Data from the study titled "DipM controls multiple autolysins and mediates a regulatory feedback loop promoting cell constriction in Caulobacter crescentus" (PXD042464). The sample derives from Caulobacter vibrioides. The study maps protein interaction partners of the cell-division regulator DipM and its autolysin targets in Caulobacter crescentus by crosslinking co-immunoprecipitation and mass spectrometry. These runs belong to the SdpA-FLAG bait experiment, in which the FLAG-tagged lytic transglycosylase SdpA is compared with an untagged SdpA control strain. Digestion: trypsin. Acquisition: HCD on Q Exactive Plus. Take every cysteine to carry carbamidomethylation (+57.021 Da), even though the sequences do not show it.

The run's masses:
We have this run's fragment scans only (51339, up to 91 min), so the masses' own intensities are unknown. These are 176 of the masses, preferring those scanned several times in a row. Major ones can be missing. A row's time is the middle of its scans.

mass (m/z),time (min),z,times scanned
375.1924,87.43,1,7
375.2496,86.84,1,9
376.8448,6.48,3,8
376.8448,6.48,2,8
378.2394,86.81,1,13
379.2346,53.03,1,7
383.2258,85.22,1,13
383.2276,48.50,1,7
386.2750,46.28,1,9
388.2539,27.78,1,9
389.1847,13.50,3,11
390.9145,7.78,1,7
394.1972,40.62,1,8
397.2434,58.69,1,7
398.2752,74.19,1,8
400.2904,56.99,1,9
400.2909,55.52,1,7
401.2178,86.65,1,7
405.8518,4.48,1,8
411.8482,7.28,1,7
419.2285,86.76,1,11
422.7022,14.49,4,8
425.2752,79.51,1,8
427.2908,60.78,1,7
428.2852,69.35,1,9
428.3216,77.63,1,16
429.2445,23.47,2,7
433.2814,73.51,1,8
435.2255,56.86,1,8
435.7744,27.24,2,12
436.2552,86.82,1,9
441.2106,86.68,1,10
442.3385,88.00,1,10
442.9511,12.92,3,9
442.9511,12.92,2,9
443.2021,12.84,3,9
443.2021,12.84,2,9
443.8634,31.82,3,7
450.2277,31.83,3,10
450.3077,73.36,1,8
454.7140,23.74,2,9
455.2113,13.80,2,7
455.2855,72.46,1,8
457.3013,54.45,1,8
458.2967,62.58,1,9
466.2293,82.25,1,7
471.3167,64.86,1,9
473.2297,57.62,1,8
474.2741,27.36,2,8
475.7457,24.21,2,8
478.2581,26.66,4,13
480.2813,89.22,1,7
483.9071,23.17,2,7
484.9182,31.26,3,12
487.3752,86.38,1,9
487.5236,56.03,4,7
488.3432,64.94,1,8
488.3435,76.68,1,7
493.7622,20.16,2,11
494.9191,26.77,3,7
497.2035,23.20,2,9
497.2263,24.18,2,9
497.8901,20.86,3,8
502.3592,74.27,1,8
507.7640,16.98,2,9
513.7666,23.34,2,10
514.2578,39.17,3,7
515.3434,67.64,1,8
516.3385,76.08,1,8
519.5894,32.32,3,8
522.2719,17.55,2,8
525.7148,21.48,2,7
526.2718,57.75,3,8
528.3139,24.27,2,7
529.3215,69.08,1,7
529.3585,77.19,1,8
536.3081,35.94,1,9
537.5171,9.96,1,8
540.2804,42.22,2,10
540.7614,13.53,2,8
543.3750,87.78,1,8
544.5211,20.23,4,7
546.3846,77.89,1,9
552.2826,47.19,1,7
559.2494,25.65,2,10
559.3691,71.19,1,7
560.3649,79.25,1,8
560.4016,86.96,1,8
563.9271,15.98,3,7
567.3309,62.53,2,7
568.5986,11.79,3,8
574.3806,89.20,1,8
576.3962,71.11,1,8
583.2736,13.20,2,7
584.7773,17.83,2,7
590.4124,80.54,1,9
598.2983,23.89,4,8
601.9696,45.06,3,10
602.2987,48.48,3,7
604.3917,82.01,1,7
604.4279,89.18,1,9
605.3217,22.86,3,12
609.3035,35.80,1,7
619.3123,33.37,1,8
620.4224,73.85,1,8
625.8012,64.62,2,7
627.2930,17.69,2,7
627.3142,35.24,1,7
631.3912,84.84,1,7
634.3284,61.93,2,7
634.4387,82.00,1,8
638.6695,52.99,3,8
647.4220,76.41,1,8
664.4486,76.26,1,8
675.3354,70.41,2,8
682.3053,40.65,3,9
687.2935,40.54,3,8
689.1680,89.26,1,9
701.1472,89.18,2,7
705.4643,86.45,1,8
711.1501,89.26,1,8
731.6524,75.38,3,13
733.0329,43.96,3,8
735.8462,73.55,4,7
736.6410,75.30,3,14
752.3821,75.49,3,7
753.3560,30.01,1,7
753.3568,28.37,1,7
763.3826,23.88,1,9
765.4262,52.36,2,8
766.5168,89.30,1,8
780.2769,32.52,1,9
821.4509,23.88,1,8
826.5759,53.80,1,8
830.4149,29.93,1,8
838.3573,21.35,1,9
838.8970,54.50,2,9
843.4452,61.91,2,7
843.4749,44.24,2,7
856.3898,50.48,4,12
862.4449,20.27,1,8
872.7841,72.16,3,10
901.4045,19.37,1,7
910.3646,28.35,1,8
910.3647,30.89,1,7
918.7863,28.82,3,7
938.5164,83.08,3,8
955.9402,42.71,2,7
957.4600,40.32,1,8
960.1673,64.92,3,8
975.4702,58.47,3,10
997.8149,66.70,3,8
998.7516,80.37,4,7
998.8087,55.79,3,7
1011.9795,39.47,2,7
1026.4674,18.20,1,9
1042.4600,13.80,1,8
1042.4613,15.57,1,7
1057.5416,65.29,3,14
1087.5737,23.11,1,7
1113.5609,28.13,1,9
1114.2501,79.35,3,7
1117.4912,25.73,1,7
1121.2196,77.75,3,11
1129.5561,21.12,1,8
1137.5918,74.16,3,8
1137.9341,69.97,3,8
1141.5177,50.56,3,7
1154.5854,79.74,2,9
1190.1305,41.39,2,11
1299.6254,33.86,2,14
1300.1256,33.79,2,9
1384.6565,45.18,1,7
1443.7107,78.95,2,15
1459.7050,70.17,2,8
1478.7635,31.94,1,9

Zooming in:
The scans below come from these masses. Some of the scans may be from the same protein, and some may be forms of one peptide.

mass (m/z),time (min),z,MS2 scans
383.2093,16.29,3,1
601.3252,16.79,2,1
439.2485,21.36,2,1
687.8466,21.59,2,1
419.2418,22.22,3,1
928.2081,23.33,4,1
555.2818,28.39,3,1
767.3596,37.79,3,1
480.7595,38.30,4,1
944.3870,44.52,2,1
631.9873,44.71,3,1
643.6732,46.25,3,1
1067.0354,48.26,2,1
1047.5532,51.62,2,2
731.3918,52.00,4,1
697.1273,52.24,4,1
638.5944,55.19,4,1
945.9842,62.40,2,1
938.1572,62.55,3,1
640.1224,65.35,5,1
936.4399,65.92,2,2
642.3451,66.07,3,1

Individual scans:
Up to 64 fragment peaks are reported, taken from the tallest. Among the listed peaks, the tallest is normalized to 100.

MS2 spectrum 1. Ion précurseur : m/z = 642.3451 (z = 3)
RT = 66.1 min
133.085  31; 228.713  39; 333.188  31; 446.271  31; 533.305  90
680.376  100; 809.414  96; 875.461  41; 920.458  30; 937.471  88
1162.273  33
Interpreted peaks: 333.188 [y3 +GTR], 446.271 [y4 +L], 533.305 [y5 +S], 680.376 [y6 +F], 809.414 [y7 +E], 937.471 [y8 +Q], 875.461 [b8], 920.458 [y8-NH3]
ID: KQGVVESFLQEFSLGTR, probability 90%

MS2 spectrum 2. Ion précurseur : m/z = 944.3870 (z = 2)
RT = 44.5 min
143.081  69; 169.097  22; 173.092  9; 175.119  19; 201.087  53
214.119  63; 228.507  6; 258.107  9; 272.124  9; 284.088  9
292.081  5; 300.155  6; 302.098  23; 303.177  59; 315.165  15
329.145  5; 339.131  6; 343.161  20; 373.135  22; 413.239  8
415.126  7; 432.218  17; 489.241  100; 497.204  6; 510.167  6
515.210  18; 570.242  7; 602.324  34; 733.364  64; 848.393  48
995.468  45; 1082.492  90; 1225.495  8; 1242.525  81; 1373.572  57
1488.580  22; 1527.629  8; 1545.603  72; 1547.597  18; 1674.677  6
Interpreted peaks: 175.119 [y1 +R], 303.177 [y3 +GA], 432.218 [y4 +E], 489.241 [y5 +G], 602.324 [y6 +L], 733.364 [y7 +M], 848.393 [y8 +D], 995.468 [y9 +F], 1082.492 [y10 +S], 1242.525 [y11 +C], 1373.572 [y12 +M], 1488.580 [y13 +D], 1545.603 [y14 +G], 143.081 [b2 +AA], 214.119 [b3 +A], 343.161 [b4 +E], 515.210 [b6 +GD], 1225.495 [y11-NH3], 315.165 [a4], 173.092 [internal AE-CO], 201.087 [internal AE], 258.107 [internal AEG], 272.124 [internal AAE], 284.088 [internal EGD-H2O], 292.081 [internal MC], 300.155 [internal LGE], 302.098 [internal EGD], 329.145 [internal AAEG], 373.135 [internal AEGD], 510.167 [internal CSFD]
ID: AAAEGDMCSFDMLGEGAR, probability 99%

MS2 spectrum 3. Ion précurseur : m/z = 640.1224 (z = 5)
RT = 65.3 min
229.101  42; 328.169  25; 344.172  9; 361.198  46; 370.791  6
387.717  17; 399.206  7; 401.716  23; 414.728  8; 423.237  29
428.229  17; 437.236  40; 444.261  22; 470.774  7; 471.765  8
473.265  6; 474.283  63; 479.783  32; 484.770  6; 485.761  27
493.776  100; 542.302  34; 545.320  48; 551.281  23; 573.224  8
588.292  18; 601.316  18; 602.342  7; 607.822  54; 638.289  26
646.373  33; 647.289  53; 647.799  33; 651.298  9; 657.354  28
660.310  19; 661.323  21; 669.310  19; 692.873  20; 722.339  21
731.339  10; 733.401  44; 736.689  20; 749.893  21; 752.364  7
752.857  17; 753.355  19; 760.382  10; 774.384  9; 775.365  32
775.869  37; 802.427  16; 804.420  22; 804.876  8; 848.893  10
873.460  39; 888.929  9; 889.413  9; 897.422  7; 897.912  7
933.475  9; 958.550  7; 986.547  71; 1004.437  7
Interpreted peaks: none made
ID: not identified

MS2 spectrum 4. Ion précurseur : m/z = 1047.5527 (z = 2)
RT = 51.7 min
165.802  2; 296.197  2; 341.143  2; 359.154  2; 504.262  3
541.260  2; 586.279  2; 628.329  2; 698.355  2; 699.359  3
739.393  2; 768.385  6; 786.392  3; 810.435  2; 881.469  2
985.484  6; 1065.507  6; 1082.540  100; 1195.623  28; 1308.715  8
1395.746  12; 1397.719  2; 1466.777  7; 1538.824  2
Interpreted peaks: 504.262 [y4], 985.484 [y9], 1082.540 [y10 +P], 1195.623 [y11 +L], 1308.715 [y12 +I], 1395.746 [y13 +S], 1466.777 [y14 +A], 628.329 [b7], 699.359 [b8 +A], 786.392 [b9 +S], 1065.507 [y10-NH3], 768.385 [b9-H2O], 881.469 [b10-H2O], 359.154 [internal SAEA]
ID: GVLSAEAASILPPGAQQPTMR, probability 90%

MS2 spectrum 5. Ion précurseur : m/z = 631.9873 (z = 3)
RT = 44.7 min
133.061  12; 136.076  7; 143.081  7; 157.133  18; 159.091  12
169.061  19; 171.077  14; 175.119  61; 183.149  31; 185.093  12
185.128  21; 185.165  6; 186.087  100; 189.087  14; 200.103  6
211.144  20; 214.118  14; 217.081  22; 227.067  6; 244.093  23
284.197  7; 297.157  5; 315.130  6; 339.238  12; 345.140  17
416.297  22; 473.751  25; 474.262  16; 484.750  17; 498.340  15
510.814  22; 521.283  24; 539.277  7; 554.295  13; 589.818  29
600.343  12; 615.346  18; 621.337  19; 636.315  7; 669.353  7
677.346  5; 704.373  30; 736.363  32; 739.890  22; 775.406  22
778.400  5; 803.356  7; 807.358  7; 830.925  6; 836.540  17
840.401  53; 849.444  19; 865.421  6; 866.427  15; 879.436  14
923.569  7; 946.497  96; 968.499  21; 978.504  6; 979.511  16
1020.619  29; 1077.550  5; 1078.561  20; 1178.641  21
Interpreted peaks: 175.119 [y1 +R], 521.283 [y5], 636.315 [y6 +D], 840.401 [y8 +GF], 968.499 [y9 +K], 484.750 [y9++], 1178.641 [y11 +PL], 589.818 [y11++], 704.373 [y14++ +AAS], 739.890 [y15++ +A], 775.406 [y16++ +A], 217.081 [b2 +TD], 345.140 [b3 +Q], 830.925 [y17-NH3++], 189.087 [a2], 214.118 [internal AAA], 315.130 [internal DQA], 339.238 [internal PLK]
ID: TDQAAAASPLKGFDAFAGR, probability 99%

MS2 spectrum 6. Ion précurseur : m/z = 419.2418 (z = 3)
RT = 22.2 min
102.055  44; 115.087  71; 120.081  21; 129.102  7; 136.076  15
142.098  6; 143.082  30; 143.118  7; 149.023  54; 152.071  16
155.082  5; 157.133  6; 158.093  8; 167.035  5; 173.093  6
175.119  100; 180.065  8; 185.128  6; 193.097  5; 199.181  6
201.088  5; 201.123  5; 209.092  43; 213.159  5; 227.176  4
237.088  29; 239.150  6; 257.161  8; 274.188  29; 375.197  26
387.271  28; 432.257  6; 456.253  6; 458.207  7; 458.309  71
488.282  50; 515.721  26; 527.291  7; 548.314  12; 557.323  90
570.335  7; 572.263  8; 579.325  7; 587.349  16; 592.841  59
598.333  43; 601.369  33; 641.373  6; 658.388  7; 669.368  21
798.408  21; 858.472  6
Interpreted peaks: 175.119 [y1 +R], 274.188 [y2 +V], 387.271 [y3 +L], 458.309 [y4 +A], 587.349 [y5 +E], 658.388 [y6 +A], 858.472 [y8 +AE], 557.323 [y10++ +VR], 592.841 [y11++ +A], 143.082 [b2 +AA], 598.333 [b6], 669.368 [b7 +A], 798.408 [b8 +E], 158.093 [y1-NH3], 257.161 [y2-NH3], 548.314 [y10-H2O++], 115.087 [a2], 570.335 [a6], 641.373 [a7], 157.133 [internal AL-CO], 173.093 [internal AE-CO], 185.128 [internal AL], 201.088 [internal AE], 213.159 [internal LV], 456.253 [internal VRAE], 102.055 [immonium E]
ID: AAVRAEAEALVR, probability 99%

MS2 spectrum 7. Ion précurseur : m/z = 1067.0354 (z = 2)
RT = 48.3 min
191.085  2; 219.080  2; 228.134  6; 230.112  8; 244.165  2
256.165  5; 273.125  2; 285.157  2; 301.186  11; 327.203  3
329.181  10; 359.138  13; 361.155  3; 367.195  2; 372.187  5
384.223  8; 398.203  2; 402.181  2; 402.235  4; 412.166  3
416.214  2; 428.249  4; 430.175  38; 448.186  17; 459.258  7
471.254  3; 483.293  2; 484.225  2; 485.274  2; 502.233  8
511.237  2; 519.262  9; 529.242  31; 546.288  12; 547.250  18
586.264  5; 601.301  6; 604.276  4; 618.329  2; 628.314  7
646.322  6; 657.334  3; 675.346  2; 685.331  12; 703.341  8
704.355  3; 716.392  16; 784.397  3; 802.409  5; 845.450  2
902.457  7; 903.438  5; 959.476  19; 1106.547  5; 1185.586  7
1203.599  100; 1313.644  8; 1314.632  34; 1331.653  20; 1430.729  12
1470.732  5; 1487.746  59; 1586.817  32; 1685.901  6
Interpreted peaks: 244.165 [y2 +PK], 301.186 [y3 +G], 402.235 [y4 +T], 459.258 [y5 +G], 546.288 [y6 +S], 716.392 [y8 +GL], 902.457 [y10 +GE], 959.476 [y11 +G], 1106.547 [y12 +F], 1203.599 [y13 +P], 1331.653 [y14 +Q], 1430.729 [y15 +V], 1487.746 [y16 +G], 1586.817 [y17 +V], 1685.901 [y18 +V], 219.080 [b2 +SM], 448.186 [b5 +TGA], 547.250 [b6 +V], 646.322 [b7 +V], 703.341 [b8 +G], 802.409 [b9 +V], 384.223 [y4-H2O], 1185.586 [y13-H2O], 1313.644 [y14-H2O], 1314.632 [y14-NH3], 657.334 [y14-H2O++], 1470.732 [y16-NH3], 359.138 [b4-H2O], 430.175 [b5-H2O], 529.242 [b6-H2O], 628.314 [b7-H2O], 685.331 [b8-H2O], 784.397 [b9-H2O], 191.085 [a2], 519.262 [a6], 618.329 [a7], 675.346 [a8], 228.134 [internal VQ], 230.112 [internal TGA], 256.165 [internal VVG], 285.157 [internal GVQ], 327.203 [internal GAVV], 329.181 [internal TGAV], 361.155 [internal MTGA]
ID: SMTGAVVGVQPFGGEGLSGTGPK, probability 99%

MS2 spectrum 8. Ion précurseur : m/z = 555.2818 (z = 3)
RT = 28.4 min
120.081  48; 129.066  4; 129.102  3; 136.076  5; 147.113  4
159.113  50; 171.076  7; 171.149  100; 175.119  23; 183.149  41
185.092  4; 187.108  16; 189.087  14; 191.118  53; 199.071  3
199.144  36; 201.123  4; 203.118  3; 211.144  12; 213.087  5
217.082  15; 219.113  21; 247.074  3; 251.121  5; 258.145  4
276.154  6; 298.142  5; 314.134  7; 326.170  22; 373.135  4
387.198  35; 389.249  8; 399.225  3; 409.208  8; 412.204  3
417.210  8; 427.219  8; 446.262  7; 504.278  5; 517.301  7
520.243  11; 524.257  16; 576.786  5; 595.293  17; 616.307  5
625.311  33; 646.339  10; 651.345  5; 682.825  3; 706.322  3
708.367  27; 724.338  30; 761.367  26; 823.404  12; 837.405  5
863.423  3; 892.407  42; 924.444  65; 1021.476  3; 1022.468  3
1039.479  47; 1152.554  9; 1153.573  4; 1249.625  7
Interpreted peaks: 175.119 [y1 +R], 387.198 [y3 +PD], 524.257 [y4 +H], 595.293 [y5 +A], 724.338 [y6 +E], 823.404 [y7 +V], 412.204 [y7++], 924.444 [y8 +T], 1039.479 [y9 +D], 520.243 [y9++], 1152.554 [y10 +I], 576.786 [y10++], 1249.625 [y11 +P], 625.311 [y11++], 682.825 [y12++ +D], 199.144 [b2 +VV], 706.322 [y6-H2O], 1021.476 [y9-H2O], 616.307 [y11-H2O++], 171.149 [a2], 183.149 [internal PI-CO], 185.092 [internal DP-CO], 189.087 [internal TD-CO], 199.071 [internal TD-H2O], 201.123 [internal VT], 211.144 [internal PI], 213.087 [internal DP], 217.082 [internal TD], 314.134 [internal TDP], 326.170 [internal DPI], 427.219 [internal TDPI]
ID: VVTDPIDTVEAHPDR, probability 99%
Probable second peptide in the scan: SVSEGFDTLR (2+), giving 187.108 [b2], 389.249 [y3], 504.278 [y4], 651.345 [y5], 708.367 [y6], 837.405 [y7]

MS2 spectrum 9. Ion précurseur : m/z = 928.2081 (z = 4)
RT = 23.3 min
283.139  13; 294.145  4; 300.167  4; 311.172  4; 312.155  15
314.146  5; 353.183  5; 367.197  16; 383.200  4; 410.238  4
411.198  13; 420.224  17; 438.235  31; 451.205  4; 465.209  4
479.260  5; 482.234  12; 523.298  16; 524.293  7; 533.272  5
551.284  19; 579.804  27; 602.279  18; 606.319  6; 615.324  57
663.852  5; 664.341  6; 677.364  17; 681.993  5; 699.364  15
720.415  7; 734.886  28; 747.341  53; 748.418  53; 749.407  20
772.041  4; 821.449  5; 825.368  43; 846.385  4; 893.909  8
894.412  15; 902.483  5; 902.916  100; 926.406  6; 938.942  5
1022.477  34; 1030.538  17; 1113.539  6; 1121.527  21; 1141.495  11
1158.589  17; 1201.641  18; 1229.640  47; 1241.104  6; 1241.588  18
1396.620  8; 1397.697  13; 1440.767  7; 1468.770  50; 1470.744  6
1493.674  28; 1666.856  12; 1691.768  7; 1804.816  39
Interpreted peaks: 314.146 [y3 +SAH], 451.205 [y4 +H], 825.368 [y7 +PYN], 926.406 [y8 +T], 1141.495 [y10 +SQ], 1396.620 [y13 +PSA], 1493.674 [y14 +P], 747.341 [y14++], 1691.768 [y16 +PT], 846.385 [y16++], 1804.816 [y17 +P[+15.9949]], 902.916 [y17++], 602.279 [y17+++], 1022.477 [y20++ +PAA], 681.993 [y20+++], 1121.527 [y22++ +PT], 1241.104 [y25++ +PAA], 523.298 [b5], 748.418 [b7 +PQ], 902.483 [b9 +PG], 1030.538 [b10 +Q], 1158.589 [b11 +Q], 579.804 [b11++], 1229.640 [b12 +A], 615.324 [b12++], 663.852 [b13++ +P], 699.364 [b14++ +A], 1468.770 [b15 +A], 734.886 [b15++], 1666.856 [b17 +PT], 893.909 [y17-H2O++], 894.412 [y17-NH3++], 606.319 [b12-H2O++], 720.415 [a7], 1201.641 [a12], 1440.767 [a15], 283.139 [internal QPG], 294.145 [internal P[+15.9949]PT-H2O], 311.172 [internal APAA], 312.155 [internal P[+15.9949]PT], 353.183 [internal PAAP[+15.9949]], 367.197 [internal PAPT], 411.198 [internal QPGQ], 438.235 [internal PAAPT], 482.234 [internal PGQQA], 551.284 [internal PTPAAP[+15.9949]]
ID: RPAPTPQPGQQAPAAPTPAAP[+15.9949]PTPPSASQTPYNHSAH, probability 90%

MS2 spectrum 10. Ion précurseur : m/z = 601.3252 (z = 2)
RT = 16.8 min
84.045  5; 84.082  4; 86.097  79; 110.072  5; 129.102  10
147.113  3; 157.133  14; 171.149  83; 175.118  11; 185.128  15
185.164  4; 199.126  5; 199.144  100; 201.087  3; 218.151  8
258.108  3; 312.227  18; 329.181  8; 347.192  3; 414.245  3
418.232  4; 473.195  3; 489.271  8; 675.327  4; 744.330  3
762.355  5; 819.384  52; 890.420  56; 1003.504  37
Interpreted peaks: 147.113 [y1 +K], 218.151 [y2 +A], 347.192 [y3 +E], 418.232 [y4 +A], 489.271 [y5 +A], 675.327 [y7 +GE], 762.355 [y8 +S], 819.384 [y9 +G], 890.420 [y10 +A], 1003.504 [y11 +I], 199.144 [b2 +VV], 312.227 [b3 +I], 129.102 [y1-H2O], 329.181 [y3-H2O], 171.149 [a2], 157.133 [internal IA-CO], 185.128 [internal IA], 201.087 [internal EA], 258.108 [internal GEA], 84.045 [immonium E-H2O], 84.082 [immonium K-NH3], 86.097 [immonium L/I]
ID: VVIAGSGEAAEAK, probability 99%

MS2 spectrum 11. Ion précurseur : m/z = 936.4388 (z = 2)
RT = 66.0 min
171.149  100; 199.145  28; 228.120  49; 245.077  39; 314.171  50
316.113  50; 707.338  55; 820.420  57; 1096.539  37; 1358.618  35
Interpreted peaks: 707.338 [y6], 820.420 [y7 +I], 1096.539 [y9 +FE], 1358.618 [y11 +DF], 199.145 [b2 +VV], 314.171 [b3 +D], 171.149 [a2], 245.077 [internal DE], 316.113 [internal DEA]
ID: VVDEADFFEISSEWAK, probability 90%

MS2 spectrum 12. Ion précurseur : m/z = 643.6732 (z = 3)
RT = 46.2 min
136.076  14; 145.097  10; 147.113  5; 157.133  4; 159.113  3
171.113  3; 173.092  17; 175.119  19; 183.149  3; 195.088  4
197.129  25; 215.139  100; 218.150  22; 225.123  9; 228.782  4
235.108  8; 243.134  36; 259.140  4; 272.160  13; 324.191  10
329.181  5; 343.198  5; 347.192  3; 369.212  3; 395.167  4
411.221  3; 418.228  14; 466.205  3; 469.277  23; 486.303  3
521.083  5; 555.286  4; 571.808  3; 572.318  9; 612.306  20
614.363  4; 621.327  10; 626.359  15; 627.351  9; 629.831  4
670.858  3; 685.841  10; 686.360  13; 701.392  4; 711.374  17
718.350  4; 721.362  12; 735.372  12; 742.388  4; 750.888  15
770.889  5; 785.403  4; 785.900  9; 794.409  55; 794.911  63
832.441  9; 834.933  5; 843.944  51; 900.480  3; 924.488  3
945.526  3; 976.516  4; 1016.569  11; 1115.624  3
Interpreted peaks: 147.113 [y1 +K], 218.150 [y2 +A], 347.192 [y3 +E], 418.228 [y4 +A], 555.286 [y5 +H], 612.306 [y6 +G], 711.374 [y7 +V], 572.318 [y10++ +RYI], 629.831 [y11++ +D], 686.360 [y12++ +L], 750.888 [y13++ +E], 794.409 [y14++ +S], 843.944 [y15++ +V], 900.480 [y16++ +I], 243.134 [b2 +EI], 329.181 [y3-H2O], 621.327 [y11-NH3++], 742.388 [y13-NH3++], 785.403 [y14-H2O++], 785.900 [y14-NH3++], 834.933 [y15-H2O++], 225.123 [b2-H2O], 324.191 [b3-H2O], 411.221 [b4-H2O], 924.488 [b8-H2O], 215.139 [a2], 195.088 [internal GH], 395.167 [internal GHAE], 136.076 [immonium Y], 794.911 [y14++ 13C]
ID: EIVSELDRYIVGHAEAK, probability 99%

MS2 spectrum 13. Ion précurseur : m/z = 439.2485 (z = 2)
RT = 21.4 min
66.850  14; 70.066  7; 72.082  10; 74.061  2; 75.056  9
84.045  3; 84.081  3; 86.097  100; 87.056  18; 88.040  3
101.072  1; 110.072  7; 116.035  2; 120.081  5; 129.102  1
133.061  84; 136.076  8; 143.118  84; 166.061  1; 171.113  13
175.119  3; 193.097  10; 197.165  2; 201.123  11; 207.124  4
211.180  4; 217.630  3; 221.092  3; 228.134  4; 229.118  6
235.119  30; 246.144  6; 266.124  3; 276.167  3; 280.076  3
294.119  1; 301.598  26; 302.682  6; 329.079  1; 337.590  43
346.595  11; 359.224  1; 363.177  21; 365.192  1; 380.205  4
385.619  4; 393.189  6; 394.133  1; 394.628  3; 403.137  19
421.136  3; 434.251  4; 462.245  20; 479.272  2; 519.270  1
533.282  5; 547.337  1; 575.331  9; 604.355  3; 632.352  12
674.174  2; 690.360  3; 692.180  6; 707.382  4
Interpreted peaks: none made
ID: no confident match

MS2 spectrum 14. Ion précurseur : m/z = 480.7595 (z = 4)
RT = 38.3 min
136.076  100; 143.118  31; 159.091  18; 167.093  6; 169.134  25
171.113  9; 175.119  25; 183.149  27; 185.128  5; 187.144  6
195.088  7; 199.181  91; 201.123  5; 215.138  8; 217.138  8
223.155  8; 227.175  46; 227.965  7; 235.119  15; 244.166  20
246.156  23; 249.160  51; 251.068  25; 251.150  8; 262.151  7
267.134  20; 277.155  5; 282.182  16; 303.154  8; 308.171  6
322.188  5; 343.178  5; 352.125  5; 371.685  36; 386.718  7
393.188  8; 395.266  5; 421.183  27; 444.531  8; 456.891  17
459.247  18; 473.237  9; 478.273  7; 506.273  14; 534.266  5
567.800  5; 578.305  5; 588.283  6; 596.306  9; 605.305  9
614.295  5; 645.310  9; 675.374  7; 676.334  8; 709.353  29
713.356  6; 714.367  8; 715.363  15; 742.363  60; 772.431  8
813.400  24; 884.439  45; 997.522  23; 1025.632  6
Interpreted peaks: 175.119 [y1 +R], 322.188 [y2 +F], 459.247 [y3 +H], 588.283 [y4 +E], 645.310 [y5 +G], 742.363 [y6 +P], 371.685 [y6++], 813.400 [y7 +A], 884.439 [y8 +A], 997.522 [y9 +L], 567.800 [y10++ +H], 596.306 [y11++ +G], 709.353 [y13++ +PE], 473.237 [y13+++], 227.175 [b2 +IL], 199.181 [a2], 167.093 [internal GH-CO], 185.128 [internal LA], 195.088 [internal GH], 223.155 [internal HL-CO], 249.160 [internal IY-CO], 251.150 [internal HL], 277.155 [internal IY], 308.171 [internal GHL], 421.183 [internal PEGH], 534.266 [internal PEGHL], 605.305 [internal PEGHLA], 136.076 [immonium Y]
ID: ILIYPEGHLAAPGEHFR, probability 99%

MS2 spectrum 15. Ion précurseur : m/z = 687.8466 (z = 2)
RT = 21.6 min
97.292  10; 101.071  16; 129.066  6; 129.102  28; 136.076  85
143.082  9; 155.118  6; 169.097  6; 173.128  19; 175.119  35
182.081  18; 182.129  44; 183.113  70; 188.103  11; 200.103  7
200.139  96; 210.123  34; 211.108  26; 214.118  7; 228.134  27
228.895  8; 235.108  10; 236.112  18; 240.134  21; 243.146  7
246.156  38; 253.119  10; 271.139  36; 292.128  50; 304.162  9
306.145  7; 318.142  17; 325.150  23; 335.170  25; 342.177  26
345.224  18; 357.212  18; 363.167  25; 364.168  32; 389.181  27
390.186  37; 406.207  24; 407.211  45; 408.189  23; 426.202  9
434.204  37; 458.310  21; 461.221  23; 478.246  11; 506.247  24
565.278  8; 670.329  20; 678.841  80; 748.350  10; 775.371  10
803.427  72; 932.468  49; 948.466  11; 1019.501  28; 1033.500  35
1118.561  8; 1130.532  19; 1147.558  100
Interpreted peaks: 175.119 [y1 +R], 246.156 [y2 +A], 345.224 [y3 +V], 458.310 [y4 +L], 803.427 [y7 +DTE], 932.468 [y8 +E], 1147.558 [y10 +NT], 228.134 [b2 +QV], 342.177 [b3 +N], 1130.532 [y10-NH3], 565.278 [y10-H2O++], 210.123 [b2-H2O], 211.108 [b2-NH3], 325.150 [b3-NH3], 426.202 [b4-NH3], 101.071 [a1], 200.139 [a2], 678.841 [parent-H2O++], 214.118 [internal VN]
ID: QVNTEDTELVAR, probability 99%

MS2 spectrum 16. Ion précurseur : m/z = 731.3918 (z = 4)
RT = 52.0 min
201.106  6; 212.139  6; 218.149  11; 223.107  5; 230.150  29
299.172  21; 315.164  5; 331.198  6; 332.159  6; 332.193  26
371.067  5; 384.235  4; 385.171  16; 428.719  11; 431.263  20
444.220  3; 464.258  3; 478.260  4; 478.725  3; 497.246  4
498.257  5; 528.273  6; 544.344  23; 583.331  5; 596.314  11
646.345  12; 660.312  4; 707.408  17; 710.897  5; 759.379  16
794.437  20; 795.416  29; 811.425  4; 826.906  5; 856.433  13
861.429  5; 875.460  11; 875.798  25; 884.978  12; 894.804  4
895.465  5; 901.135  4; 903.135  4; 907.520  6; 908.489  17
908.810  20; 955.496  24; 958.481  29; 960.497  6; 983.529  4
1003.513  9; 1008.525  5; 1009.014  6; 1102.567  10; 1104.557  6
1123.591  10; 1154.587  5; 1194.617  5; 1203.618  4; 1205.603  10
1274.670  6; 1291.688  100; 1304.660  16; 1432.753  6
Interpreted peaks: 218.149 [y2 +AK], 332.193 [y3 +N], 431.263 [y4 +V], 544.344 [y5 +L], 707.408 [y6 +Y], 794.437 [y7 +S], 907.520 [y8 +L], 1123.591 [y10 +TD], 1194.617 [y11 +A], 1291.688 [y12 +P], 646.345 [y12++], 884.978 [y16++], 875.460 [y24+++], 908.489 [y25+++ +V], 299.172 [b3 +AQV], 583.331 [b6 +AGR], 795.416 [b8 +PD], 958.481 [b9 +Y], 528.273 [b10++ +P], 1154.587 [b11 +V], 1008.525 [b19++], 315.164 [y3-NH3], 1274.670 [y12-NH3], 856.433 [b16-NH3++], 212.139 [internal TK-H2O], 230.150 [internal TK], 331.198 [internal TTK], 384.235 [internal VAGR], 385.171 [internal PATD], 498.257 [internal PATDL], 875.798 [y24+++ 13C]
ID: AQVAGRPDYPVFTTKPATDLSYLVNAK, probability 99%

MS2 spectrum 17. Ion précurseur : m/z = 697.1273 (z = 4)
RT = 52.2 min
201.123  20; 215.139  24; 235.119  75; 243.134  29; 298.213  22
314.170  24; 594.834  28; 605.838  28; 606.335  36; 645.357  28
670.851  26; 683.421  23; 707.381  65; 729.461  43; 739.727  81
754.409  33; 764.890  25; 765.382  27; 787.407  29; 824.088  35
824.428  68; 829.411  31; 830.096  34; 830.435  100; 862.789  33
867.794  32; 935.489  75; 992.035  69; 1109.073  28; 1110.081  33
Interpreted peaks: 729.461 [y7], 594.834 [y11++], 645.357 [y12++ +T], 754.409 [y14++ +FA], 935.489 [y17++ +YAQ], 992.035 [y18++ +L], 707.381 [y19+++ +H], 739.727 [y20+++ +P], 830.096 [y23+++ +EAA], 867.794 [y24+++ +I], 298.213 [b3 +ALI], 215.139 [internal TL], 235.119 [internal PH], 243.134 [internal IE], 314.170 [internal IEA]
ID: ALIEAAPHLYAQFATHNAHTLAAVVR, probability 90%

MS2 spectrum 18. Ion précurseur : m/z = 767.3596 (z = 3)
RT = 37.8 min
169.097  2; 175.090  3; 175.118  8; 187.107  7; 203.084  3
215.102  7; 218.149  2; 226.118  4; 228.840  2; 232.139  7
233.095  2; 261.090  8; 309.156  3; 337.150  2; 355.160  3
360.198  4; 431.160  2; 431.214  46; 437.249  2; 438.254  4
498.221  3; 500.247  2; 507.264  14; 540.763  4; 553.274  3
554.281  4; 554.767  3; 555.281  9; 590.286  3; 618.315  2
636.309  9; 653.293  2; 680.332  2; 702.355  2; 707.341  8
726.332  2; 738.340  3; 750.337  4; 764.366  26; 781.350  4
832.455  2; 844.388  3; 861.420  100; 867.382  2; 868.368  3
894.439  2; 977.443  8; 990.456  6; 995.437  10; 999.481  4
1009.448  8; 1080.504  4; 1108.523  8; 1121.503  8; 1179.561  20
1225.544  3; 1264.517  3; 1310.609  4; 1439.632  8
Interpreted peaks: 175.118 [y1 +R], 232.139 [y2 +G], 360.198 [y3 +Q], 507.264 [y4 +F], 636.309 [y5 +E], 707.341 [y6 +A], 764.366 [y7 +G], 861.420 [y8 +P], 431.214 [y8++], 990.456 [y9 +E], 1121.503 [y10 +M], 215.102 [b2 +VD], 738.340 [b7], 867.382 [b8 +E], 995.437 [b9 +Q], 498.221 [b9++], 1108.523 [b10 +L], 554.767 [b10++], 1179.561 [b11 +A], 590.286 [b11++], 1310.609 [b12 +M], 1439.632 [b13 +E], 844.388 [y8-NH3], 187.107 [a2], 175.090 [internal AM-CO], 203.084 [internal AM], 226.118 [internal PGA], 233.095 [internal ME-CO], 261.090 [internal ME], 355.160 [internal EPGA]
ID: VDGDITHEQLAMEPGAEFQGR, probability 99%

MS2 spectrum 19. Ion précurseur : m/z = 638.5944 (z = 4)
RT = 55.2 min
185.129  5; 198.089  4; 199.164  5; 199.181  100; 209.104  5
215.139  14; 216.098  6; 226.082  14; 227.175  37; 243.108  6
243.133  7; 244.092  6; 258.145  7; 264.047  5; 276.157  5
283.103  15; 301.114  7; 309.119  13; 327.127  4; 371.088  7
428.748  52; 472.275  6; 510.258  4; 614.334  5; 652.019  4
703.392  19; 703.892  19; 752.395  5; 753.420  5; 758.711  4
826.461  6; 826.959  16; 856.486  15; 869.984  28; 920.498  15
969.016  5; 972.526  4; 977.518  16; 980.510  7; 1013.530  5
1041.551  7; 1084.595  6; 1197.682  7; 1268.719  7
Interpreted peaks: 276.157 [y2 +EK], 472.275 [y4 +PV], 856.486 [y7 +ERV], 428.748 [y7++], 1084.595 [y9 +LD], 1197.682 [y10 +L], 1268.719 [y11 +A], 703.392 [y12++ +H], 826.461 [y14++ +FV], 869.984 [y15++ +S], 920.498 [y16++ +T], 977.518 [y17++ +N], 652.019 [y17+++], 1041.551 [y19++ +GA], 227.175 [b2 +LL], 258.145 [y2-H2O], 969.016 [y17-NH3++], 510.258 [b5-NH3], 199.181 [a2], 185.129 [internal AL], 198.089 [internal NT-H2O], 209.104 [internal HA], 215.139 [internal LE-CO], 216.098 [internal NT], 226.082 [internal EN-H2O], 243.108 [internal NGA], 243.133 [internal LE], 244.092 [internal EN], 283.103 [internal ENG-H2O], 301.114 [internal ENG], 703.892 [y12++ 13C]
ID: LLENGANTSFVHALLDERVPVEK, probability 99%

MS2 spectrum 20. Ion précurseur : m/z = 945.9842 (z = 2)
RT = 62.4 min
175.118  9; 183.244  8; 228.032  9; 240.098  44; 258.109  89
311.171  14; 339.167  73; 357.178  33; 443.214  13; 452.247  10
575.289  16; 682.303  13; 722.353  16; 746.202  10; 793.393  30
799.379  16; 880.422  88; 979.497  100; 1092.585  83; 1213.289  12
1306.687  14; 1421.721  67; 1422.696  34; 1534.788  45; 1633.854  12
Interpreted peaks: 175.118 [y1 +R], 575.289 [y6], 722.353 [y7 +F], 793.393 [y8 +A], 880.422 [y9 +S], 979.497 [y10 +V], 1092.585 [y11 +I], 1306.687 [y13 +DV], 1421.721 [y14 +D], 1534.788 [y15 +I], 1633.854 [y16 +V], 258.109 [b2 +EQ], 357.178 [b3 +V], 799.379 [b7], 240.098 [b2-H2O], 339.167 [b3-H2O], 452.247 [b4-H2O], 682.303 [b6-H2O], 443.214 [internal VIDD]
ID: EQVIDDVIVSAFGSAGQR, probability 99%

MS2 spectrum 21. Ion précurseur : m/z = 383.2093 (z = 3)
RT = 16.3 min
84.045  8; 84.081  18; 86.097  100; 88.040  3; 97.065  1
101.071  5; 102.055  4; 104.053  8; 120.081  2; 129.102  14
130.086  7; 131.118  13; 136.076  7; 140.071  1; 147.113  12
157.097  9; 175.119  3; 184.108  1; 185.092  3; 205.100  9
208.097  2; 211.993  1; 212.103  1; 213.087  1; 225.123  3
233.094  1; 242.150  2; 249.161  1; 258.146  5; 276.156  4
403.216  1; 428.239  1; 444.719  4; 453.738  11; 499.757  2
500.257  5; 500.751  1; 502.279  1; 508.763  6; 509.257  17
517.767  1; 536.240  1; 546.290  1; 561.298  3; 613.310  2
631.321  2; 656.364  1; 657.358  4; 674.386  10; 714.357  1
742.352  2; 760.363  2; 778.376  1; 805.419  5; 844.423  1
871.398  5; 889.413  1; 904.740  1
Interpreted peaks: 147.113 [y1 +K], 276.156 [y2 +E], 561.298 [y4 +RE], 674.386 [y5 +L], 805.419 [y6 +M], 403.216 [y6++], 453.738 [y7++ +T], 517.767 [y8++ +Q], 242.150 [b2 +LQ], 129.102 [y1-H2O], 130.086 [y1-NH3], 258.146 [y2-H2O], 656.364 [y5-H2O], 657.358 [y5-NH3], 508.763 [y8-H2O++], 509.257 [y8-NH3++], 225.123 [b2-NH3], 205.100 [internal TM-CO], 233.094 [internal TM], 502.279 [internal TMLR], 84.045 [immonium E-H2O], 84.081 [immonium K-NH3], 86.097 [immonium L/I], 101.071 [immonium Q], 102.055 [immonium E], 104.053 [immonium M]
ID: LQTMLREEK, probability 99%

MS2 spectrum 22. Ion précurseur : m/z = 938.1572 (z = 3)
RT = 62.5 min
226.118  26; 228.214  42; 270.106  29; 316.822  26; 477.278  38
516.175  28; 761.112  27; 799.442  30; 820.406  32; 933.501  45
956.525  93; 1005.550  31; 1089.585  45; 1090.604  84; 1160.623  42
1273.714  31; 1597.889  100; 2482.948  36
Interpreted peaks: 477.278 [y4], 820.406 [y7 +DID], 933.501 [y8 +L], 1089.585 [y10 +GV], 1160.623 [y11 +A], 1273.714 [y12 +L], 1597.889 [y15 +PQV], 799.442 [y15++], 1005.550 [y19++], 1090.604 [y21++ +GI], 516.175 [b5-H2O], 226.118 [internal QP]
ID: MDGETVGIVANQPQVLAGVLDIDSSRK, probability 90%

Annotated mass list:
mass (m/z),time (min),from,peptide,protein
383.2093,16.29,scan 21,LQTMLREEK,rsaD
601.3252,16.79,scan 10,VVIAGSGEAAEAK,precorrin-2 dehydrogenase (A0A0H3C2J6)
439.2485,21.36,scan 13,not assigned,-
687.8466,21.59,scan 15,QVNTEDTELVAR,"Ring hydroxylating dioxygenase, alpha-subunit (A0A0H3CB50)"
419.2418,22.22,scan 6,AAVRAEAEALVR,putA
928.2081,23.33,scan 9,RPAPTPQPGQQAPAAPTPAAP[+15.9949]PTPPSASQTPYNHSAH,bacB
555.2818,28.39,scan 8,VVTDPIDTVEAHPDR,putA
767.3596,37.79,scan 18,VDGDITHEQLAMEPGAEFQGR,bacB
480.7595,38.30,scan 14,ILIYPEGHLAAPGEHFR,1-acyl-sn-glycerol-3-phosphate acyltransferase (A0A0H3C7S4)
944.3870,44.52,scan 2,AAAEGDMCSFDMLGEGAR,putA
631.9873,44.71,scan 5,TDQAAAASPLKGFDAFAGR,Uncharacterized protein (A0A0H3C4R2)
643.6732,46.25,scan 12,EIVSELDRYIVGHAEAK,hslU
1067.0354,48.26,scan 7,SMTGAVVGVQPFGGEGLSGTGPK,putA
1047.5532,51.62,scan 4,GVLSAEAASILPPGAQQPTMR,rsaD
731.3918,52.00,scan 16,AQVAGRPDYPVFTTKPATDLSYLVNAK,putA
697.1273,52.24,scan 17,ALIEAAPHLYAQFATHNAHTLAAVVR,putA
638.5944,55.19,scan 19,LLENGANTSFVHALLDERVPVEK,putA
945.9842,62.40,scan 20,EQVIDDVIVSAFGSAGQR,putA
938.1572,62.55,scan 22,MDGETVGIVANQPQVLAGVLDIDSSRK,Propionyl-CoA carboxylase beta chain (A0A0H3CB02)
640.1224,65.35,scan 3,not assigned,-
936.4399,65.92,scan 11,VVDEADFFEISSEWAK,Propionyl-CoA carboxylase beta chain (A0A0H3CB02)
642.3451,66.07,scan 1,KQGVVESFLQEFSLGTR,putA

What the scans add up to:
- Scans 1, 2, 6, 7, 8, 16, 17, 19 and 20: 9 peptides of Bifunctional protein PutA (putA, A0A0H3C5Q1). These scans cover residues 34-45, 53-69, 183-200, 353-405, 459-496, 805-822 and 975-997 of its 1029 residues.
- Scans 4 and 21: 2 peptides of Type I protein secretion ATP-binding protein RsaD (rsaD, A0A0H3C5F7). These scans cover residues 307-315 and 328-348 of its 578 residues.
- Scans 9 and 18: 2 peptides of Bactofilin B BacB (bacB, A0A0H3CDZ6). These scans cover residues 118-138 and 144-180 of its 180 residues.
- Scans 11 and 22: 2 peptides of Propionyl-CoA carboxylase beta chain (CCNA_02054, A0A0H3CB02). These scans cover residues 290-305 and 314-340 of its 510 residues.